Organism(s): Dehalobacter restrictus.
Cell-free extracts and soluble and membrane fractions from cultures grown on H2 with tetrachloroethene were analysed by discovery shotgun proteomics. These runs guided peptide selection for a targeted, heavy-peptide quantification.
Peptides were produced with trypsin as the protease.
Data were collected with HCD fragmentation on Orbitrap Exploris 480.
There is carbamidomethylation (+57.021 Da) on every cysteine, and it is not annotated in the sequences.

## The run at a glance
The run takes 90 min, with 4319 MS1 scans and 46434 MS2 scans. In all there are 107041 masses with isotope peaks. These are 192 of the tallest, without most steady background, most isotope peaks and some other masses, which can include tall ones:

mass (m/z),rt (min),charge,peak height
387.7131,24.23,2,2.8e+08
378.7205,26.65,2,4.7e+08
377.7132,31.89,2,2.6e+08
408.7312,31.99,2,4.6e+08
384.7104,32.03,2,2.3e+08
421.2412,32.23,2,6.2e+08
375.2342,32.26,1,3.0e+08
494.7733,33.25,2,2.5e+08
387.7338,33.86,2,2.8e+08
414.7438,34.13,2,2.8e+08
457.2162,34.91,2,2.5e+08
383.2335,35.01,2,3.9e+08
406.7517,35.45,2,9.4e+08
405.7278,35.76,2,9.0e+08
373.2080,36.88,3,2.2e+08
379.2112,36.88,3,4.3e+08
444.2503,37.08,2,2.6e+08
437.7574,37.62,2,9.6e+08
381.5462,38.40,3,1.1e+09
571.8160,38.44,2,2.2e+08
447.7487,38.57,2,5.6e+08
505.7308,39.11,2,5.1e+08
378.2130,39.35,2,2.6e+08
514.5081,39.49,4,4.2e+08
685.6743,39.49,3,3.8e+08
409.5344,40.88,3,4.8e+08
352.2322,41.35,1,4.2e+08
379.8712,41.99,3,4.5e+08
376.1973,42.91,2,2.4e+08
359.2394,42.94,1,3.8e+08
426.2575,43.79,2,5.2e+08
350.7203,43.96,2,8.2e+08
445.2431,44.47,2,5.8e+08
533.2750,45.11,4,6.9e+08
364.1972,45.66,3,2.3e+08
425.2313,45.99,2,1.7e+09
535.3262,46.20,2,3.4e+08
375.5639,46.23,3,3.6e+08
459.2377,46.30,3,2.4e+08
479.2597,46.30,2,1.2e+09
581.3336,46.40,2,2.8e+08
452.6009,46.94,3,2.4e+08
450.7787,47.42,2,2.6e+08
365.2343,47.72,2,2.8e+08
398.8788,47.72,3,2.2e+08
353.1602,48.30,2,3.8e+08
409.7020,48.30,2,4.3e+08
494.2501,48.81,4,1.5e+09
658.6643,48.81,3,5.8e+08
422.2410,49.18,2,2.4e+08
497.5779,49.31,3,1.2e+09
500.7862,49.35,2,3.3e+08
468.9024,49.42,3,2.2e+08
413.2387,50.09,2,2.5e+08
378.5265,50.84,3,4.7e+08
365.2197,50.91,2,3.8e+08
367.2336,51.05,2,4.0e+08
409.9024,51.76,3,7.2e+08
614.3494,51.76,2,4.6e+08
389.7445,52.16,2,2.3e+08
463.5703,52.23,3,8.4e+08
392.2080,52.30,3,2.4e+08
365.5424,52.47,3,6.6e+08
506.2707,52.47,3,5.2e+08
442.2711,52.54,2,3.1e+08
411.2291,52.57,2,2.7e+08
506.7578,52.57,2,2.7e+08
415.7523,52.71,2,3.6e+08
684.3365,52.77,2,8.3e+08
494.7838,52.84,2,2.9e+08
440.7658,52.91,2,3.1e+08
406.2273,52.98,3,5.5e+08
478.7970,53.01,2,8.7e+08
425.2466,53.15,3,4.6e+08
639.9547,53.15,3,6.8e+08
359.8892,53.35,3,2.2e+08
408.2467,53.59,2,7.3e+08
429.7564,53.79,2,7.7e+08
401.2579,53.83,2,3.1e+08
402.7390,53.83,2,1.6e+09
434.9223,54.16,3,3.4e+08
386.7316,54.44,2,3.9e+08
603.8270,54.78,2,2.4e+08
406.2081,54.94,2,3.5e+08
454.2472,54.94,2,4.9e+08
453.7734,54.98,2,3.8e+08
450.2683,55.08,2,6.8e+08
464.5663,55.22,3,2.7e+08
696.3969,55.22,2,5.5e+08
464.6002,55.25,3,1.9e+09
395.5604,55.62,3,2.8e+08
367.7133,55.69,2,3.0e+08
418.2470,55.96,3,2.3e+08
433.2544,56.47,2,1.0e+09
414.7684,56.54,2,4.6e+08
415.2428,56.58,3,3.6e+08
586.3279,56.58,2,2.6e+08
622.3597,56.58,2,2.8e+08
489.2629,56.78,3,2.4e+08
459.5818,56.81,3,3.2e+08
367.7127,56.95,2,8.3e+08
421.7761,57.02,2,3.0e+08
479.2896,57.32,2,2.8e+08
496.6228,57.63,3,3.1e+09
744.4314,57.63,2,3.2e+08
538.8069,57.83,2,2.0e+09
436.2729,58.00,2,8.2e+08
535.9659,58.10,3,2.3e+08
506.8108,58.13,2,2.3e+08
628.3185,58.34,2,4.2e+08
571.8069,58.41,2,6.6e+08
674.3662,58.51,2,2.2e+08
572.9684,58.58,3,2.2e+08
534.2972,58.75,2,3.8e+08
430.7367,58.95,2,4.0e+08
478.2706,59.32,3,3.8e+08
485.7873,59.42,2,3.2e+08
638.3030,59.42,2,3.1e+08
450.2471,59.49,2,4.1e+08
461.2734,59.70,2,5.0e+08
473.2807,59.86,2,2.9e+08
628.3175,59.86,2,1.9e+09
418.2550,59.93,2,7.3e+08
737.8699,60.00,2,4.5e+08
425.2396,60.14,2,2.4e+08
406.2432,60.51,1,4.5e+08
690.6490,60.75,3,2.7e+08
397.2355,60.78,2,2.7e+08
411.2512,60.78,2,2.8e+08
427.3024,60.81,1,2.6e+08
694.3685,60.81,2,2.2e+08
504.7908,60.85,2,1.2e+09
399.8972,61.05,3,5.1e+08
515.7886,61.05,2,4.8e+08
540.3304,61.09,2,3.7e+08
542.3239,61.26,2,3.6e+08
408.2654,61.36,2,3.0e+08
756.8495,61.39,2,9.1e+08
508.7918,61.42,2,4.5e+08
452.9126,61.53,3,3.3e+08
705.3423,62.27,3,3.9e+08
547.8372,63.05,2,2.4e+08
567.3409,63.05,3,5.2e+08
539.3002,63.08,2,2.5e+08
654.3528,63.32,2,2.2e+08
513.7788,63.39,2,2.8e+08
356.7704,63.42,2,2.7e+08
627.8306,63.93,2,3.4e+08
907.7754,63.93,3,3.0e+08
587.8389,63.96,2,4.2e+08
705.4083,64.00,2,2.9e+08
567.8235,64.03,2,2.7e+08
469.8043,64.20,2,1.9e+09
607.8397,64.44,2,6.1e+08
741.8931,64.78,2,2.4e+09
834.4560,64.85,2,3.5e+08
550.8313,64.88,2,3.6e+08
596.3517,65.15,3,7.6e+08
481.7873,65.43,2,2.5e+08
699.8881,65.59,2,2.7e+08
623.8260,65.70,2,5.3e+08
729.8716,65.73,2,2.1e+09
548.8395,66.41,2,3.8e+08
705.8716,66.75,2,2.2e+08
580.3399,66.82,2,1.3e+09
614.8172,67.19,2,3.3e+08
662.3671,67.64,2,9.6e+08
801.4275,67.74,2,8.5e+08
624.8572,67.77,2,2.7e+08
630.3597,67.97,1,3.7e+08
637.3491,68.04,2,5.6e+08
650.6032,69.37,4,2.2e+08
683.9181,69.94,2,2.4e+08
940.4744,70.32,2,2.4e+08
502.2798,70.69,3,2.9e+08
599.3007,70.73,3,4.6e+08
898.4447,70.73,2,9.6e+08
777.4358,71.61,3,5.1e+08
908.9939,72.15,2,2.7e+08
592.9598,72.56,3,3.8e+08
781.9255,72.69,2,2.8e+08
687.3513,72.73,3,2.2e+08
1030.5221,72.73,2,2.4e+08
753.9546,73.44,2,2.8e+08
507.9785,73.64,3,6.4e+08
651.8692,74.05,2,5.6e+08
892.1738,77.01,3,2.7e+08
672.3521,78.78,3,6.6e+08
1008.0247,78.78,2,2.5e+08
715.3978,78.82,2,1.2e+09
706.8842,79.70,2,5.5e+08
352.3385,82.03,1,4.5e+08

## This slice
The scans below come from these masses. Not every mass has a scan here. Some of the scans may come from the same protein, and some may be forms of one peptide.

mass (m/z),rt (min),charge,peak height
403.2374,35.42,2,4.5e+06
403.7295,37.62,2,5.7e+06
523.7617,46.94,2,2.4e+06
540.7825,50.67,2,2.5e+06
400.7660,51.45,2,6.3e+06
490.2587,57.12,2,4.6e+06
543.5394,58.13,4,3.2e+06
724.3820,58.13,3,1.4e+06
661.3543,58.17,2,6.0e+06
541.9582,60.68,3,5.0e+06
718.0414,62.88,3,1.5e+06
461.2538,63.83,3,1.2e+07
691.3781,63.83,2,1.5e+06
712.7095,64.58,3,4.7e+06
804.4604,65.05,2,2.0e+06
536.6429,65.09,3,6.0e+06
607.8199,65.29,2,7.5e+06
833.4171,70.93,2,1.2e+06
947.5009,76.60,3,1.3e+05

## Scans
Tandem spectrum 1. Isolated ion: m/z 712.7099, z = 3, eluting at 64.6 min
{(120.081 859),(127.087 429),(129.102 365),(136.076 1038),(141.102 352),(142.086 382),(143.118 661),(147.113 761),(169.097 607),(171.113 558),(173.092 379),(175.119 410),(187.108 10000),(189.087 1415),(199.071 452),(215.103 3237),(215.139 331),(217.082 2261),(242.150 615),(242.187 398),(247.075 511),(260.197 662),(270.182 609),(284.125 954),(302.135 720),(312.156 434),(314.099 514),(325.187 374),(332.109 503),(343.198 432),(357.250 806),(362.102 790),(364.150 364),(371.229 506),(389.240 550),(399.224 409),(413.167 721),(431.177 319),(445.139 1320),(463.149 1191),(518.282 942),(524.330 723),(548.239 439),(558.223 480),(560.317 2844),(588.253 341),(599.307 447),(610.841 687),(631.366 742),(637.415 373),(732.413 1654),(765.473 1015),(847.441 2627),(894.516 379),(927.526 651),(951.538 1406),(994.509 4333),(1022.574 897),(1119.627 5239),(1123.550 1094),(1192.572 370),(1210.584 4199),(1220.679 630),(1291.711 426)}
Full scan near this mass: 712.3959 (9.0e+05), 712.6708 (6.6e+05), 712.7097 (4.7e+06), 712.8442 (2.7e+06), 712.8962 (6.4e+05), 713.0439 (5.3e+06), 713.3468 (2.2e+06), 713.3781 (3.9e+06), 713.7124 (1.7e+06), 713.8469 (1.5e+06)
Interpretation: MDDTIVGLATPAGEGAIHVIR
Estimated confidence: 99%
Competing matches: none close
Source protein: tRNA modification GTPase MnmE (mnmE, A0A857DLH0)
Fragment assignments: y(1) = 175.119 | int. GLA = 242.150 | b(2) = 247.075 | int. IVG = 270.182 | int. DDT-H2O = 314.099 | int. DDT = 332.109 | int. GLAT = 343.198 | b(3) = 362.102 | int. TIVG = 371.229 | b(4)-H2O = 445.139 | b(4) = 463.149 | y(4) = 524.330 | b(5)-H2O = 558.223 | y(11)++ = 560.317 | y(12)++ = 610.841 | y(5) = 637.415 | y(7) = 765.473 | y(8) = 894.516 | y(9) = 951.538 | y(10) = 1022.574 | y(11) = 1119.627 | y(12) = 1220.679 | y(13) = 1291.711
Further peaks fit a co-eluting peptide: DVSEFDTLEELK [z=2] - y(1) = 147.113 | b(2) = 215.103 | y(2) = 260.197 | b(3) = 302.135 | y(3) = 389.240 | b(4) = 431.177 | y(4) = 518.282 | y(5) = 631.366 | y(6) = 732.413 | y(7) = 847.441 | y(8) = 994.509 | y(9) = 1123.550 | y(10) = 1210.584

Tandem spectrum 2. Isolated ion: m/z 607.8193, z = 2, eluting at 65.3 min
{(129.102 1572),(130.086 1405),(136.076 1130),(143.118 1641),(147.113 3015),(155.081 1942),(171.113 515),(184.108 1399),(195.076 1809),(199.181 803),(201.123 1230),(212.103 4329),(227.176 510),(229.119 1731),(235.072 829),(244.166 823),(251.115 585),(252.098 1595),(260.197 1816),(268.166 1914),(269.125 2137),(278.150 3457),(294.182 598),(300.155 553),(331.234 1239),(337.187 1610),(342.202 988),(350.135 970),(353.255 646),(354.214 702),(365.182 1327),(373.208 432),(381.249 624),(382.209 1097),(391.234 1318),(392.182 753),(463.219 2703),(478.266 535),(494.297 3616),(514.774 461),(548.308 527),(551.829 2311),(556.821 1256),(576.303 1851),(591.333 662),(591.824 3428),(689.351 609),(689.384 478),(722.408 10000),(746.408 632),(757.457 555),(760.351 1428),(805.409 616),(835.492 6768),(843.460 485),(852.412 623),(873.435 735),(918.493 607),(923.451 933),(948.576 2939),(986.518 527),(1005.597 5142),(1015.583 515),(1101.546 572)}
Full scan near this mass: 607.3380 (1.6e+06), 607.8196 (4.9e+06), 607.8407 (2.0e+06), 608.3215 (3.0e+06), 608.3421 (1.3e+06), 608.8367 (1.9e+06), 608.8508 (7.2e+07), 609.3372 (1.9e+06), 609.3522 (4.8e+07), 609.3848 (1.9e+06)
Interpretation: IDLLSSYEFK
Estimated confidence: 90%
Competing matches: none close
Source protein: tRNA modification GTPase MnmE (mnmE, A0A857DLH0)
Fragment assignments: y(1)-H2O = 129.102 | y(1)-NH3 = 130.086 | Imm-Y = 136.076 | y(1) = 147.113 | a(2) = 201.123 | b(2) = 229.119 | y(2) = 294.182 | b(3) = 342.202 | y(6) = 760.351 | y(7) = 873.435 | y(8) = 986.518 | y(9) = 1101.546

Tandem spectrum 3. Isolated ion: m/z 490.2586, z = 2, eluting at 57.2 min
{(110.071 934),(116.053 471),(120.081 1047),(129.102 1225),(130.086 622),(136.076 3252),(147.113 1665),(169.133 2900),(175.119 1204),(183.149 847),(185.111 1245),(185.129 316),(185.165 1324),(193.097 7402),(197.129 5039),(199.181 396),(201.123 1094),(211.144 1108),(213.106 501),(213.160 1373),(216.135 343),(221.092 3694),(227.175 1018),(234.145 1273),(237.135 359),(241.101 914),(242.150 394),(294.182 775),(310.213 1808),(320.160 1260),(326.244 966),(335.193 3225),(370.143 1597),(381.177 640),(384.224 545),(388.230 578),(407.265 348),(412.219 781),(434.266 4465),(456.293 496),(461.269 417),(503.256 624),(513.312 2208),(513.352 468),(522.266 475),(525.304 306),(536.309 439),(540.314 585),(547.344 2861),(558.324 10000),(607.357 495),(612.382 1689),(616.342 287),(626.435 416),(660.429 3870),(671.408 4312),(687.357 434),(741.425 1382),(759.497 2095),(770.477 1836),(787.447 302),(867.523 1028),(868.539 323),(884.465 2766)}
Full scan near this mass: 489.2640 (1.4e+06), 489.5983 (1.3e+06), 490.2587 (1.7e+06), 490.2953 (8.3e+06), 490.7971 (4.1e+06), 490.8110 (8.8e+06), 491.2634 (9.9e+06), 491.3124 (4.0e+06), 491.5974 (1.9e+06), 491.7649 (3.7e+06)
Interpretation: ENSLEIFK
Estimated confidence: 60%
Competing matches: something unlisted [40%]
Source protein: tRNA modification GTPase MnmE (mnmE, A0A857DLH0), if the peptide is right
Fragment assignments: Imm-F = 120.081 | y(1)-H2O = 129.102 | y(1)-NH3 = 130.086 | y(1) = 147.113 | y(2) = 294.182 | y(3) = 407.265 | y(4) = 536.309
Further peaks fit a co-eluting peptide: GYVLLVTSK [z=2] - b(2) = 221.092 | y(2) = 234.145 | b(3) = 320.160 | y(3) = 335.193 | y(5) = 547.344 | y(6) = 660.429 | y(7) = 759.497

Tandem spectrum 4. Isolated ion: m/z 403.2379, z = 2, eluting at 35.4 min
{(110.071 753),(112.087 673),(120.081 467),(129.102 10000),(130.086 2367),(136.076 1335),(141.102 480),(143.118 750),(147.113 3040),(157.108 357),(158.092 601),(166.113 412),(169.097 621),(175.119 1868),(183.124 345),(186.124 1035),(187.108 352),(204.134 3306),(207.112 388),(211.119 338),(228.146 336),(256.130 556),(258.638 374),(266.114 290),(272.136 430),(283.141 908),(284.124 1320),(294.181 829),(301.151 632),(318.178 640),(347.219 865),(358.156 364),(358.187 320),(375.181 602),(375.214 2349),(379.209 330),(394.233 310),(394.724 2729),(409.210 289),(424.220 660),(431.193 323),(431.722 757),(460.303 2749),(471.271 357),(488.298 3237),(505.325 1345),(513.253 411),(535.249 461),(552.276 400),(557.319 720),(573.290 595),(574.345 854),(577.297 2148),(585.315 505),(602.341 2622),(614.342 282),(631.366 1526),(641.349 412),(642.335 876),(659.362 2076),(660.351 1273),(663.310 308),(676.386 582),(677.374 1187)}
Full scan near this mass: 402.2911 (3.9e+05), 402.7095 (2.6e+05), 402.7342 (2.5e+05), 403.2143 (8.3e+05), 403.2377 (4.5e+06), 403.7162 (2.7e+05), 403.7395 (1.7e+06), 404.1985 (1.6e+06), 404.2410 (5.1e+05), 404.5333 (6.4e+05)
Interpretation: RAFLNGK
Estimated confidence: 99%
Competing matches: none close
Source protein: tRNA modification GTPase MnmE (mnmE, A0A857DLH0)
Fragment assignments: Imm-R-NH3 = 112.087 | Imm-F = 120.081 | y(1)-H2O = 129.102 | y(1)-NH3 = 130.086 | y(1) = 147.113 | y(2)-H2O = 186.124 | y(2)-NH3 = 187.108 | y(2) = 204.134 | b(2)-NH3 = 211.119 | b(2) = 228.146 | y(3)-NH3 = 301.151 | y(3) = 318.178 | a(3) = 347.219 | b(3)-NH3 = 358.187 | b(3) = 375.214 | parent-H2O++ = 394.233 | parent-NH3++ = 394.724 | a(4) = 460.303 | b(4)-NH3 = 471.271 | b(4) = 488.298 | a(5) = 574.345 | b(5)-NH3 = 585.315 | b(5) = 602.341 | a(6) = 631.366 | b(6)-H2O = 641.349 | b(6)-NH3 = 642.335 | b(6) = 659.362

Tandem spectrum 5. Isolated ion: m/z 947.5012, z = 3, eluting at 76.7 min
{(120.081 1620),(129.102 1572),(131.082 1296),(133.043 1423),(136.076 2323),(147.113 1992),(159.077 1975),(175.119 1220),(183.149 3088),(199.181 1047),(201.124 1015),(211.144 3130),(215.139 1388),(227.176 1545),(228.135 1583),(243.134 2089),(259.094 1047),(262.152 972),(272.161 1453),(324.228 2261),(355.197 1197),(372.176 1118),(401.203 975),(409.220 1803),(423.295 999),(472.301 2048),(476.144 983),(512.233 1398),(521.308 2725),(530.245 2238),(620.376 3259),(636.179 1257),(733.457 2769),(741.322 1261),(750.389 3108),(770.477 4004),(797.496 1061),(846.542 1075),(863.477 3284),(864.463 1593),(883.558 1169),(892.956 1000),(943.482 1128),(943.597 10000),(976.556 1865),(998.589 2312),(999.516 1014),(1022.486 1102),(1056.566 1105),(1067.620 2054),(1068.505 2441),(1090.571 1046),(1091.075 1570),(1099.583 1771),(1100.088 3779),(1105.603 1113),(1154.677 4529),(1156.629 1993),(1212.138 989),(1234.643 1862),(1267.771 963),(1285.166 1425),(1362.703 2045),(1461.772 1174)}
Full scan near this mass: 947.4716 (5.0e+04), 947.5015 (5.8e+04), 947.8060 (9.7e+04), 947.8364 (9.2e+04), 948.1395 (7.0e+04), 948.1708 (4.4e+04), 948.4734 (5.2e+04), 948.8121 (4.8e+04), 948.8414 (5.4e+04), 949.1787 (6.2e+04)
Interpretation: SALEEISLITGHQVQEELLNNIFSR
Estimated confidence: 99%
Competing matches: none close
Source protein: tRNA modification GTPase MnmE (mnmE, A0A857DLH0)
Fragment assignments: Imm-F = 120.081 | a(2) = 131.082 | b(2) = 159.077 | y(1) = 175.119 | y(2) = 262.152 | b(3) = 272.161 | int. LEE = 372.176 | b(4) = 401.203 | y(3) = 409.220 | b(5)-H2O = 512.233 | b(5) = 530.245 | y(6) = 750.389 | y(7) = 863.477 | y(8) = 976.556 | y(17)++ = 999.516 | y(19)-H2O++ = 1090.571 | y(19)-NH3++ = 1091.075 | y(19)++ = 1099.583 | y(19)++ 13C = 1100.088 | y(9) = 1105.603 | y(21)-NH3++ = 1212.138 | y(10) = 1234.643 | y(22)++ = 1285.166 | y(11) = 1362.703 | y(12) = 1461.772

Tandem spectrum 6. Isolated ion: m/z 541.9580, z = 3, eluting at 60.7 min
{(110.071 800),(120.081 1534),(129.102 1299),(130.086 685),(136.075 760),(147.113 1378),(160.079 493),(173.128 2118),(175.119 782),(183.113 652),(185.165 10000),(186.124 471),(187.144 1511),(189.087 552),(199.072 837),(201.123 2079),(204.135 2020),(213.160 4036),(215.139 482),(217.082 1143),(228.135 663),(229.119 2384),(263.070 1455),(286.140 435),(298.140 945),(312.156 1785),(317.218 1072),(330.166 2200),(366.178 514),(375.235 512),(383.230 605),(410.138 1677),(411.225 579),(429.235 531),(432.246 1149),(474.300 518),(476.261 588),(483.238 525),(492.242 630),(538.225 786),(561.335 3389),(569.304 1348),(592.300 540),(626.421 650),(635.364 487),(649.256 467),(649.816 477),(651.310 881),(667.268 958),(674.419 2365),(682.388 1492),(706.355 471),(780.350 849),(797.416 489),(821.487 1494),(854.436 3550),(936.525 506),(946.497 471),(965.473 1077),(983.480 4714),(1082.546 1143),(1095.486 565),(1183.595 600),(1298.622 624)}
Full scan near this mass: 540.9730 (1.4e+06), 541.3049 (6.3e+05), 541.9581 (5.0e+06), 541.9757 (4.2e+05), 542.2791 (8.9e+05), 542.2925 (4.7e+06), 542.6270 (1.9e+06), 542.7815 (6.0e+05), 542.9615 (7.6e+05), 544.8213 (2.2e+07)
Interpretation: IVLDTVEGDLHDIGK
Estimated confidence: 99%
Competing matches: none close
Source protein: Cobalamin-binding protein (GQ588_00890, A0A857DFK8)
Fragment assignments: Imm-H = 110.071 | y(1)-H2O = 129.102 | y(1)-NH3 = 130.086 | y(1) = 147.113 | int. TV-CO = 173.128 | int. TV-H2O = 183.113 | a(2) = 185.165 | y(2)-H2O = 186.124 | int. DT-CO = 189.087 | int. DT-H2O = 199.072 | int. TV = 201.123 | y(2) = 204.135 | b(2) = 213.160 | int. DT = 217.082 | int. LD = 229.119 | int. VEG = 286.140 | int. LDT-H2O = 312.156 | y(3) = 317.218 | int. LDT = 330.166 | int. DLH = 366.178 | int. VLDT = 429.235 | y(4) = 432.246 | y(9)-H2O++ = 483.238 | y(9)++ = 492.242 | y(5) = 569.304 | y(11)++ = 592.300 | y(12)++ = 649.816 | y(6) = 682.388 | y(13)++ = 706.355 | y(7) = 797.416 | y(8) = 854.436 | y(9)-H2O = 965.473 | y(9) = 983.480 | y(10) = 1082.546 | y(11) = 1183.595 | y(12) = 1298.622
Further peaks fit a co-eluting peptide: M[Oxidation]DFISVISR [z=2] - y(1) = 175.119 | b(2) = 263.070 | y(3) = 375.235 | b(3) = 410.138 | y(4) = 474.300 | y(5) = 561.335 | y(6) = 674.419 | y(7) = 821.487

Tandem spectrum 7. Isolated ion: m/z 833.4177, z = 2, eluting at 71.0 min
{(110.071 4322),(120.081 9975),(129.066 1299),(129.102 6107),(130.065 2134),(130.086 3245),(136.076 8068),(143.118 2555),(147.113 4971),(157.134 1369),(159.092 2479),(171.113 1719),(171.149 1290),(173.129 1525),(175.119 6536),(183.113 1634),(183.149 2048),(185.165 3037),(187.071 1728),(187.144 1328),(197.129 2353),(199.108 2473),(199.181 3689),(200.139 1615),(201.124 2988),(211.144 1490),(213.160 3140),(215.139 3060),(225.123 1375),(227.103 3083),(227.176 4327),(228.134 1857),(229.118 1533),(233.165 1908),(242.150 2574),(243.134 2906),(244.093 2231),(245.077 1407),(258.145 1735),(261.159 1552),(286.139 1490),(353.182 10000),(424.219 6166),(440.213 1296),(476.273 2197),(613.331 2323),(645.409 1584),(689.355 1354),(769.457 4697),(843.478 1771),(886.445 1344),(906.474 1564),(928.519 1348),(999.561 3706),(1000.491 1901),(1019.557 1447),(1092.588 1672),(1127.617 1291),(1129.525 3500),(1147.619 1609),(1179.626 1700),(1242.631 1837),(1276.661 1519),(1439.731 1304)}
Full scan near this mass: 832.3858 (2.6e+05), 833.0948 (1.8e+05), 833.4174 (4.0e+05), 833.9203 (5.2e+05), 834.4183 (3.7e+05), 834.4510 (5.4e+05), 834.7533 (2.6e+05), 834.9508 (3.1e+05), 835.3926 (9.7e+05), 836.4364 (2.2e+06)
Interpretation: [Gln->pyro-Glu]-QIQALENCIHSLEK
Estimated confidence: 99%
Competing matches: none close
Source protein: tRNA modification GTPase MnmE (mnmE, A0A857DLH0)
Fragment assignments: Imm-H = 110.071 | y(1)-H2O = 129.102 | y(1)-NH3 = 130.086 | y(1) = 147.113 | a(2) = 197.129 | b(2) = 225.123 | y(2)-H2O = 258.145 | b(3) = 353.182 | b(4) = 424.219 | y(4) = 476.273 | y(5) = 613.331 | y(7) = 886.445 | y(8) = 1000.491 | y(9) = 1129.525

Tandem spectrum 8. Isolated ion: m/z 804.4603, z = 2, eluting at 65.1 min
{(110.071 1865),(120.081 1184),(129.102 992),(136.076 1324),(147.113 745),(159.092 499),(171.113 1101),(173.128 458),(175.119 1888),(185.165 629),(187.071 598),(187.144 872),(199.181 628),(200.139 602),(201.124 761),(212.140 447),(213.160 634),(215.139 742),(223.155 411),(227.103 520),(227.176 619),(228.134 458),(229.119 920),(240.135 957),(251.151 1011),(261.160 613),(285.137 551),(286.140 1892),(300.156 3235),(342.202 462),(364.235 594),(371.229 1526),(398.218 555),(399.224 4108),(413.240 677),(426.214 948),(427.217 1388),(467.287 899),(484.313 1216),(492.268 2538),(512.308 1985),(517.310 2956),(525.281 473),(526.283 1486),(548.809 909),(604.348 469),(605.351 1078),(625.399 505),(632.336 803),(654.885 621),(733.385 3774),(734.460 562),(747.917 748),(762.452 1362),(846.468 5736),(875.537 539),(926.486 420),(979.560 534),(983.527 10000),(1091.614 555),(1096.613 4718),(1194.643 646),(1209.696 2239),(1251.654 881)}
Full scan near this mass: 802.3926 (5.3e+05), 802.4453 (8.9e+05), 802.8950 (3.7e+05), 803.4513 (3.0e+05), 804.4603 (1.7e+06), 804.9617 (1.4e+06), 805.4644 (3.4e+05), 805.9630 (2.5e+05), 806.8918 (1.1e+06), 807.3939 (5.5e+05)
Interpretation: IGEVLLHLTDTAGIR
Estimated confidence: 99%
Competing matches: none close
Source protein: tRNA modification GTPase MnmE (mnmE, A0A857DLH0)
Fragment assignments: Imm-H = 110.071 | b(2) = 171.113 | y(1) = 175.119 | int. VL-CO = 185.165 | int. GE = 187.071 | int. LT-CO = 187.144 | int. LL-CO = 199.181 | int. EV-CO = 201.124 | int. VL = 213.160 | int. LT = 215.139 | int. LH-CO = 223.155 | int. LL = 227.176 | int. EV = 229.119 | int. LH = 251.151 | int. GEV = 286.140 | b(3) = 300.156 | int. EVL = 342.202 | int. LLH = 364.235 | a(4) = 371.229 | b(4) = 399.224 | a(5) = 484.313 | y(9)++ = 492.268 | b(5) = 512.308 | y(5) = 517.310 | y(10)++ = 548.809 | y(11)++ = 605.351 | y(6) = 632.336 | y(12)++ = 654.885 | y(7) = 733.385 | a(7) = 734.460 | y(14)++ = 747.917 | b(7) = 762.452 | y(8) = 846.468 | b(8) = 875.537 | y(9) = 983.527 | b(10) = 1091.614 | y(10) = 1096.613 | y(11) = 1209.696

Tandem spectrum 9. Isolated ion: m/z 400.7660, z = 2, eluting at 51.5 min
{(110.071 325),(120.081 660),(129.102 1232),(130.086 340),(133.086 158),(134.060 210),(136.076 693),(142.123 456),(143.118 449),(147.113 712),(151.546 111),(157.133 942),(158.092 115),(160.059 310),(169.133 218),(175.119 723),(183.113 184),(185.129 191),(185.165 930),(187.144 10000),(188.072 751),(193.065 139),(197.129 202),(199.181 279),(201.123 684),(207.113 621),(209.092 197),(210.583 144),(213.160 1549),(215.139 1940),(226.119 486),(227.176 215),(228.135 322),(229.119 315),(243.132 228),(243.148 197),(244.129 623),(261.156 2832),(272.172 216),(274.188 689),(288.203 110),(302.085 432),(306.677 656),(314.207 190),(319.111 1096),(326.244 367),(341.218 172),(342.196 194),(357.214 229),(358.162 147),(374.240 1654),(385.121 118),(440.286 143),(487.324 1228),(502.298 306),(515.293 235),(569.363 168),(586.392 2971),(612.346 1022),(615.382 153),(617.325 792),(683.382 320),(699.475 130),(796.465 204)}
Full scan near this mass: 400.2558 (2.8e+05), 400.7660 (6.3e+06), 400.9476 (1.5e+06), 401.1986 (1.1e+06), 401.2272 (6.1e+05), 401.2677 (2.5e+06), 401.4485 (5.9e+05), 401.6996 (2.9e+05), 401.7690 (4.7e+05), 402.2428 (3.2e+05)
Interpretation: TIVLINK
Estimated confidence: 99%
Competing matches: none close
Source protein: tRNA modification GTPase MnmE (mnmE, A0A857DLH0)
Fragment assignments: y(1)-H2O = 129.102 | y(1)-NH3 = 130.086 | y(1) = 147.113 | int. IV-CO = 185.165 | a(2) = 187.144 | b(2)-H2O = 197.129 | int. LI-CO = 199.181 | int. IV = 213.160 | b(2) = 215.139 | int. LI = 227.176 | int. IN = 228.135 | y(2)-NH3 = 244.129 | y(2) = 261.156 | b(3) = 314.207 | int. IVL = 326.244 | int. LIN = 341.218 | y(3)-NH3 = 357.214 | y(3) = 374.240 | int. VLIN = 440.286 | y(4) = 487.324 | y(5)-NH3 = 569.363 | y(5) = 586.392 | y(6) = 699.475

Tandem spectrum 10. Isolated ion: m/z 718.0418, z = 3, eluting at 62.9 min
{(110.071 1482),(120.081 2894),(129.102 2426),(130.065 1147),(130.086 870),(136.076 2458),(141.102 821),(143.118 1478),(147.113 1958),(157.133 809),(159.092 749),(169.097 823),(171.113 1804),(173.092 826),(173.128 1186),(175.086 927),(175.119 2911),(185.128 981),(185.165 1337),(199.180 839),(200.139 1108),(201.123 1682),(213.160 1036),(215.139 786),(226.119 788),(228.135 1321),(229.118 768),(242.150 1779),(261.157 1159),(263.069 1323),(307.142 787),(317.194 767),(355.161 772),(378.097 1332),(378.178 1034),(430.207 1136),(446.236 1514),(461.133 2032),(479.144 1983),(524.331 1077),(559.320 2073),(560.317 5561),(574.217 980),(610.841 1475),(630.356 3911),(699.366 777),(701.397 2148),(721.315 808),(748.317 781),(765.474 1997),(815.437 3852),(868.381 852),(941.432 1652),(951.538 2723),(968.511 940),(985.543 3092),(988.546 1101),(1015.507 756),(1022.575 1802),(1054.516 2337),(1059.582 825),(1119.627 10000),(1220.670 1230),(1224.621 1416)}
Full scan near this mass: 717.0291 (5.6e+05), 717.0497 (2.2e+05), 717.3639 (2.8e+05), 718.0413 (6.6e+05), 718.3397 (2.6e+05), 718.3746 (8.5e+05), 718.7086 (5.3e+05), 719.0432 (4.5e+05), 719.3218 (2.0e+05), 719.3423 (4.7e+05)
Compared with scan 1, the neutral mass is about 16.00 Da heavier. Recurring here: that scan's y(4), y(7), y(9), y(10), y(11), y(11)++, y(12) and y(12)++. Moved by the same mass: that scan's b(2) to 263.069, b(3) to 378.097, b(4) to 479.144.
Interpretation: M[Oxidation]DDTIVGLATPAGEGAIHVIR
Estimated confidence: 99%
Competing matches: none close
Source protein: tRNA modification GTPase MnmE (mnmE, A0A857DLH0)
Fragment assignments: Imm-H = 110.071 | y(1) = 175.119 | int. PAG = 226.119 | int. GLA = 242.150 | b(2) = 263.069 | int. PAGE = 355.161 | b(3) = 378.097 | b(4)-H2O = 461.133 | b(4) = 479.144 | y(4) = 524.331 | y(11)++ = 560.317 | b(5)-H2O = 574.217 | y(12)++ = 610.841 | b(7) = 748.317 | y(7) = 765.474 | y(9) = 951.538 | y(10) = 1022.575 | y(11) = 1119.627 | y(12) = 1220.670

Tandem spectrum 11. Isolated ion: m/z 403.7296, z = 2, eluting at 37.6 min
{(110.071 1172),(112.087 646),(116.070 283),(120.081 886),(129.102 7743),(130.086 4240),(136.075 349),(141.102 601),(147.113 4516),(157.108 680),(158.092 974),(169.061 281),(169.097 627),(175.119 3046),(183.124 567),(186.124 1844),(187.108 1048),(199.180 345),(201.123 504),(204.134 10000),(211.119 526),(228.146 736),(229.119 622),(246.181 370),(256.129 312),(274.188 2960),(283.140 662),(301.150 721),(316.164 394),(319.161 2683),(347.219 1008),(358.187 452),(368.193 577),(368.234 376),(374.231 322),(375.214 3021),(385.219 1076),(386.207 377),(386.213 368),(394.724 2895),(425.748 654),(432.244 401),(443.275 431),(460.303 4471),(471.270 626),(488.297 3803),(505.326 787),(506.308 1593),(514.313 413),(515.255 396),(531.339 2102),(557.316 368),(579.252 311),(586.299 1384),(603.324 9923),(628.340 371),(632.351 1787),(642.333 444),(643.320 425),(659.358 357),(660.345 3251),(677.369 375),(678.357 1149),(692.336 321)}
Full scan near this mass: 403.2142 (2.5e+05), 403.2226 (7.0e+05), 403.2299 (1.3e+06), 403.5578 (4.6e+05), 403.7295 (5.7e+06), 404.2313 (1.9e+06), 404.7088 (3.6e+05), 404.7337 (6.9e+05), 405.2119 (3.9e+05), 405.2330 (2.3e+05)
Compared with scan 4, the neutral mass is about 0.98 Da heavier. Recurring here: scan 4's b(2), b(3), b(4), y(1) and y(2). Moved by the same mass: scan 4's b(5) to 603.324, b(6) to 660.345, y(3) to 319.161.
Interpretation: RAFLN[Deamidated]GK
Estimated confidence: 99%
Competing matches: none close
Source protein: tRNA modification GTPase MnmE (mnmE, A0A857DLH0)
Fragment assignments: Imm-R-NH3 = 112.087 | Imm-F = 120.081 | y(1)-H2O = 129.102 | y(1)-NH3 = 130.086 | y(1) = 147.113 | y(2)-H2O = 186.124 | y(2)-NH3 = 187.108 | int. LN[Deamidated]-CO = 201.123 | y(2) = 204.134 | b(2)-NH3 = 211.119 | b(2) = 228.146 | int. LN[Deamidated] = 229.119 | y(3)-H2O = 301.150 | y(3) = 319.161 | a(3) = 347.219 | b(3)-NH3 = 358.187 | b(3) = 375.214 | parent-H2O++ = 394.724 | y(4) = 432.244 | a(4) = 460.303 | b(4)-NH3 = 471.270 | b(4) = 488.297 | b(5)-NH3 = 586.299 | b(5) = 603.324 | a(6) = 632.351 | b(6)-H2O = 642.333 | b(6)-NH3 = 643.320 | b(6) = 660.345

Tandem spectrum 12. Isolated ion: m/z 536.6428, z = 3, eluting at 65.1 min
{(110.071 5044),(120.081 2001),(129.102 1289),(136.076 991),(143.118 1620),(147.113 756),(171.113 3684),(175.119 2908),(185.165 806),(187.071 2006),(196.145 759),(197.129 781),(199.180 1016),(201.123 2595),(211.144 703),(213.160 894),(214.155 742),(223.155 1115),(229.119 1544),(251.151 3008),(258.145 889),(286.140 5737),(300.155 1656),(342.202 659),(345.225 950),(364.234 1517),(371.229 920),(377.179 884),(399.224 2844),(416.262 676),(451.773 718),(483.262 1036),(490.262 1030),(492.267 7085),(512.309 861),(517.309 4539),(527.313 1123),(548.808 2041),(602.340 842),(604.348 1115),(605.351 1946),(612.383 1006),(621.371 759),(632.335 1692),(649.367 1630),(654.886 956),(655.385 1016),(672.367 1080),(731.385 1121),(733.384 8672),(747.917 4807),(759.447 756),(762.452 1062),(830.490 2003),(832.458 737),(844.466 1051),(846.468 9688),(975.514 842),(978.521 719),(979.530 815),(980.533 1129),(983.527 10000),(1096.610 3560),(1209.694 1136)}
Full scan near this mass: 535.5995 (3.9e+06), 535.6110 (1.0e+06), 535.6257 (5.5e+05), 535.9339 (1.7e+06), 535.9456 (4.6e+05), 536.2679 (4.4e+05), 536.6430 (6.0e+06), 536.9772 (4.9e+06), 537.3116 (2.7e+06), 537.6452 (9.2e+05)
The same neutral mass as scan 8, in a different charge state and at about the same time. Shared peaks include that scan's y(9), y(9)++, y(10), y(10)++, y(11), y(11)++, y(12)++ and y(14)++.
Interpretation: IGEVLLHLTDTAGIR
Estimated confidence: 99%
Competing matches: none close
Source protein: tRNA modification GTPase MnmE (mnmE, A0A857DLH0)
Fragment assignments: Imm-H = 110.071 | a(2) = 143.118 | b(2) = 171.113 | y(1) = 175.119 | int. VL-CO = 185.165 | int. GE = 187.071 | int. EV-CO = 201.123 | int. VL = 213.160 | int. LH-CO = 223.155 | int. EV = 229.119 | int. LH = 251.151 | int. GEV = 286.140 | b(3) = 300.155 | int. EVL = 342.202 | y(3) = 345.225 | int. LLH = 364.234 | a(4) = 371.229 | b(4) = 399.224 | y(4) = 416.262 | y(9)-H2O++ = 483.262 | y(9)++ = 492.267 | b(5) = 512.309 | y(5) = 517.309 | y(10)++ = 548.808 | y(11)++ = 605.351 | y(6) = 632.335 | y(12)++ = 654.886 | y(12)++ 13C = 655.385 | y(7) = 733.384 | y(14)++ = 747.917 | b(7) = 762.452 | y(8) = 846.468 | y(9) = 983.527 | y(10) = 1096.610 | y(11) = 1209.694

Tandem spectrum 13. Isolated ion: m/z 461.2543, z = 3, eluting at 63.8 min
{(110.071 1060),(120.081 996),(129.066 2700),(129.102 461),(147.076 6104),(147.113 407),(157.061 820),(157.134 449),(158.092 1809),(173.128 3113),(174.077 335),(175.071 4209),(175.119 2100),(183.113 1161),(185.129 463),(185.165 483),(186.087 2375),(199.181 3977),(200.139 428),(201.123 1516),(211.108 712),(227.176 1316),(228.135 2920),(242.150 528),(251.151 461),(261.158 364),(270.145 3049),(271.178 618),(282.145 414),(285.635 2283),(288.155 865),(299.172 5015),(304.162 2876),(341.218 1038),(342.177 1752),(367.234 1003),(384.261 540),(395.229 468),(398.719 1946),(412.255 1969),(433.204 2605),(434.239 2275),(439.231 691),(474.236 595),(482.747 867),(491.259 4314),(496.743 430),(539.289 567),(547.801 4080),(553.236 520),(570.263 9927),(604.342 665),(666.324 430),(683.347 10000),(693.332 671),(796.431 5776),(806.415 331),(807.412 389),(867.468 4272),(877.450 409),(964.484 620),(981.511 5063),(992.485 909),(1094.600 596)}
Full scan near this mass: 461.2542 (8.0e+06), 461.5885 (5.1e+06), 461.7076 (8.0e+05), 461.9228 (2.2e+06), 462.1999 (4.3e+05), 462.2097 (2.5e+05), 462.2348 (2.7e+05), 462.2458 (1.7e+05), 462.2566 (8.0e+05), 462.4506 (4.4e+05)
Interpretation: SSLLNALLHEER
Estimated confidence: 99%
Competing matches: none close
Source protein: tRNA modification GTPase MnmE (mnmE, A0A857DLH0)
Fragment assignments: Imm-H = 110.071 | a(2) = 147.076 | b(2)-H2O = 157.061 | int. AL-CO = 157.134 | y(1)-NH3 = 158.092 | int. SL-CO = 173.128 | b(2) = 175.071 | y(1) = 175.119 | int. SL-H2O = 183.113 | int. AL = 185.129 | int. NA = 186.087 | int. LL-CO = 199.181 | int. LN-CO = 200.139 | int. SL = 201.123 | int. LL = 227.176 | int. LN = 228.135 | int. LH = 251.151 | b(3)-H2O = 270.145 | y(4)++ = 285.635 | b(3) = 288.155 | int. LNA = 299.172 | y(2) = 304.162 | int. LLN = 341.218 | y(5)++ = 342.177 | y(6)++ = 398.719 | int. LLNA = 412.255 | y(3) = 433.204 | y(7)++ = 434.239 | y(8)-NH3++ = 482.747 | y(8)++ = 491.259 | y(9)-NH3++ = 539.289 | y(9)++ = 547.801 | y(4)-NH3 = 553.236 | y(4) = 570.263 | y(10)++ = 604.342 | y(5)-NH3 = 666.324 | y(5) = 683.347 | y(6) = 796.431 | y(7) = 867.468 | y(8)-NH3 = 964.484 | y(8) = 981.511 | y(9) = 1094.600

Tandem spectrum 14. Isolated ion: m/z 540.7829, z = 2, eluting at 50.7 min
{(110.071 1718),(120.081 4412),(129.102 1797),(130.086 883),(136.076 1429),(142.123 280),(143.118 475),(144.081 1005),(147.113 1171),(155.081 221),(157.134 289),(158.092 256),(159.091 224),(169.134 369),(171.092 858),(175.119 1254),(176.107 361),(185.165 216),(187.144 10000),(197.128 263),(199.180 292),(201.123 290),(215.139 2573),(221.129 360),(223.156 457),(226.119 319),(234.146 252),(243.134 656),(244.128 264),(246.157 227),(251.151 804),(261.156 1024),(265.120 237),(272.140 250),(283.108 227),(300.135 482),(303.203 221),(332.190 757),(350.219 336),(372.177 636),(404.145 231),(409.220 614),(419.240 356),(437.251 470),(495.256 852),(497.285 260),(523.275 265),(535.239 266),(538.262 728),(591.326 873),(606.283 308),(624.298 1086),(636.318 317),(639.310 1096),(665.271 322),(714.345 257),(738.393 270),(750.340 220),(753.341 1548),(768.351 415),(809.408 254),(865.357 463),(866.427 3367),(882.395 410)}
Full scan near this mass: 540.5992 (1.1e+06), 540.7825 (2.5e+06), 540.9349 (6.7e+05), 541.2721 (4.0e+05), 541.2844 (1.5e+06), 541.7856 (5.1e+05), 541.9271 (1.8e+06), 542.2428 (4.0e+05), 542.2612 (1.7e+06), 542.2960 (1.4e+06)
Interpretation: TILEEYANK
Estimated confidence: 99%
Competing matches: none close
Source protein: tRNA modification GTPase MnmE (mnmE, A0A857DLH0)
Fragment assignments: y(1)-H2O = 129.102 | y(1)-NH3 = 130.086 | Imm-Y = 136.076 | y(1) = 147.113 | a(2) = 187.144 | b(2)-H2O = 197.128 | b(2) = 215.139 | int. LE = 243.134 | y(2)-NH3 = 244.128 | y(2) = 261.156 | y(3) = 332.190 | int. LEE = 372.177 | y(4) = 495.256 | int. LEEY = 535.239 | y(5)-H2O = 606.283 | y(5) = 624.298 | y(6) = 753.341 | y(7) = 866.427
Further peaks fit a co-eluting peptide: HLVSPGFNETEYAR [z=3] - y(1) = 175.119 | y(2) = 246.157 | b(2) = 251.151 | b(3) = 350.219 | y(3) = 409.220 | b(4) = 437.251 | y(4) = 538.262 | b(6) = 591.326 | y(5) = 639.310 | b(7) = 738.393 | y(6) = 768.351 | y(7) = 882.395

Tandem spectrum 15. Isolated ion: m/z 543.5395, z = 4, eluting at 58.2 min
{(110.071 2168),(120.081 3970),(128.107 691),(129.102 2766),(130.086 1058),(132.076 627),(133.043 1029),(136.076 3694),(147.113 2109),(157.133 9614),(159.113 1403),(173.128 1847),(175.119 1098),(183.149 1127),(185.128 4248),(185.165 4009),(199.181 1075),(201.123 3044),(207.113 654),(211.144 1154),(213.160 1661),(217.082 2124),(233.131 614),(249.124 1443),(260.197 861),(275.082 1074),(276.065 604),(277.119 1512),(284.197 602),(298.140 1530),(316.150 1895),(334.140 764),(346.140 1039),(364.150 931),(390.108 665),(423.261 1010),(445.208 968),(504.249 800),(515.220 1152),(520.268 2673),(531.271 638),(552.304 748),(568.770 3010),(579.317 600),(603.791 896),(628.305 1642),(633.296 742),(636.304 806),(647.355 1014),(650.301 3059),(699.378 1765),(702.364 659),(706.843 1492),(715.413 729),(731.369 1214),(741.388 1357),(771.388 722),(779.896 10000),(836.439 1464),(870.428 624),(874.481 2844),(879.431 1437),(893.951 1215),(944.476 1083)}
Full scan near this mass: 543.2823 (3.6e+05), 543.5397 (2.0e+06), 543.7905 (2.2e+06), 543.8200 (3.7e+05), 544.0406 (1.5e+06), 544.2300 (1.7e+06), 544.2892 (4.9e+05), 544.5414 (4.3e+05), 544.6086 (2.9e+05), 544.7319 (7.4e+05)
Interpretation: AIVTDIPGTTRDEIHEYIK
Estimated confidence: 99%
Competing matches: none close
Source protein: tRNA modification GTPase MnmE (mnmE, A0A857DLH0)
Fragment assignments: Imm-H = 110.071 | y(1)-H2O = 129.102 | y(1)-NH3 = 130.086 | Imm-Y = 136.076 | y(1) = 147.113 | a(2) = 157.133 | int. VT-CO = 173.128 | int. IP-CO = 183.149 | b(2) = 185.128 | int. IV-CO = 185.165 | int. VT = 201.123 | int. IP = 211.144 | int. IV = 213.160 | int. TD = 217.082 | y(2) = 260.197 | b(3) = 284.197 | int. VTD-H2O = 298.140 | int. VTD = 316.150 | y(3) = 423.261 | y(13)+++ = 520.268 | y(4) = 552.304 | int. PGTTRD = 628.305 | y(12)++ = 731.369 | y(13)-NH3++ = 771.388 | y(13)++ = 779.896 | y(14)++ = 836.439 | y(15)++ = 893.951 | y(16)++ = 944.476

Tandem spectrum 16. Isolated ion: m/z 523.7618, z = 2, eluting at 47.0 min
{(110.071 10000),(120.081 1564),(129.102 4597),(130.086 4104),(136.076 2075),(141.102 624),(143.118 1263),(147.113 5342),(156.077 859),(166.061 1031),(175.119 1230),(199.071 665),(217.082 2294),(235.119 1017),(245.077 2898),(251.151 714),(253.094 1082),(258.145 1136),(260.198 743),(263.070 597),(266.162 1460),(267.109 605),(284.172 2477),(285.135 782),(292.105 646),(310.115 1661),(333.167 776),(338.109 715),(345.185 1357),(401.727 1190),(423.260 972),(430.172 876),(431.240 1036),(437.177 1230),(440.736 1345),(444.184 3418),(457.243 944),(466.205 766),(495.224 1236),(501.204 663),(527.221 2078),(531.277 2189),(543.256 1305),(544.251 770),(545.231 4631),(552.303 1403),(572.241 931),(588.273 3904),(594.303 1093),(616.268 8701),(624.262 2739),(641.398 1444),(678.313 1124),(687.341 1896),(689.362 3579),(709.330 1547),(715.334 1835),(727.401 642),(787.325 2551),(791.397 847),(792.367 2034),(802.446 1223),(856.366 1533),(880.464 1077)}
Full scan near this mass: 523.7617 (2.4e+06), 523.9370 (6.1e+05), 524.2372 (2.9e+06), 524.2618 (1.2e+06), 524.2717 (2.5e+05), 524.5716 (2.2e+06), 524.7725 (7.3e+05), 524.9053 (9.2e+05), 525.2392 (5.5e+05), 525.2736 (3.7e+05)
Against scan 15, this peptide measures about 1124.62 Da lighter. The peaks in common include scan 15's y(1), y(2), y(3) and y(4).
Interpretation: DEIHEYIK
Estimated confidence: 99%
Competing matches: none close
Source protein: tRNA modification GTPase MnmE (mnmE, A0A857DLH0)
Fragment assignments: Imm-H = 110.071 | y(1)-H2O = 129.102 | y(1)-NH3 = 130.086 | Imm-Y = 136.076 | y(1) = 147.113 | a(2) = 217.082 | b(2) = 245.077 | y(2) = 260.198 | y(5)++ = 345.185 | y(6)++ = 401.727 | y(3) = 423.260 | int. HEY = 430.172 | y(7)-H2O++ = 457.243 | b(4) = 495.224 | int. IHEY = 543.256 | y(4) = 552.303 | b(5) = 624.262 | y(5) = 689.362 | b(6) = 787.325 | y(6) = 802.446
Further peaks fit a co-eluting peptide: RDGDTAVM[Oxidation]DYFHK [z=3] - y(2) = 284.172 | y(3) = 431.240 | b(4) = 444.184 | b(5) = 545.231 | y(4) = 594.303 | b(6) = 616.268 | y(5) = 709.330 | b(7) = 715.334 | y(6) = 856.366

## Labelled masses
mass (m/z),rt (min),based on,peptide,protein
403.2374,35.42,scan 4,RAFLNGK,mnmE
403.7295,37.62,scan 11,RAFLN[Deamidated]GK,mnmE
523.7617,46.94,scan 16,DEIHEYIK,mnmE
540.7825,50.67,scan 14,TILEEYANK,mnmE
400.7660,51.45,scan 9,TIVLINK,mnmE
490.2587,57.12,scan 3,ENSLEIFK (uncertain),"mnmE, if the peptide is right"
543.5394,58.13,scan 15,AIVTDIPGTTRDEIHEYIK,mnmE
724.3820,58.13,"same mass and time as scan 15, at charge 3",AIVTDIPGTTRDEIHEYIK,mnmE
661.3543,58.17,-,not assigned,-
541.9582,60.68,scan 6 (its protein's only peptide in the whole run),IVLDTVEGDLHDIGK,Cobalamin-binding protein (A0A857DFK8) (rests on one peptide)
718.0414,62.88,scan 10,M[Oxidation]DDTIVGLATPAGEGAIHVIR,mnmE
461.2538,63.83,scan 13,SSLLNALLHEER,mnmE
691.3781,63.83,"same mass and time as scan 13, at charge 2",SSLLNALLHEER,mnmE
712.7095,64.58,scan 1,MDDTIVGLATPAGEGAIHVIR,mnmE
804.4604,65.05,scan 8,IGEVLLHLTDTAGIR,mnmE
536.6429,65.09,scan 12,IGEVLLHLTDTAGIR,mnmE
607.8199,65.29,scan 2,IDLLSSYEFK,mnmE
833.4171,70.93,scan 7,[Gln->pyro-Glu]-QIQALENCIHSLEK,mnmE
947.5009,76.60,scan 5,SALEEISLITGHQVQEELLNNIFSR,mnmE

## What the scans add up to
- Scans 1, 2, 4, 5, 7, 8, 9, 10, 11, 12, 13, 14, 15 and 16: 11 peptides of tRNA modification GTPase MnmE (mnmE, A0A857DLH0). These scans cover residues 1-21, 117-123, 233-278, 322-347, 397-410 and 430-454 of its 459 residues. Scan 3 may belong here too.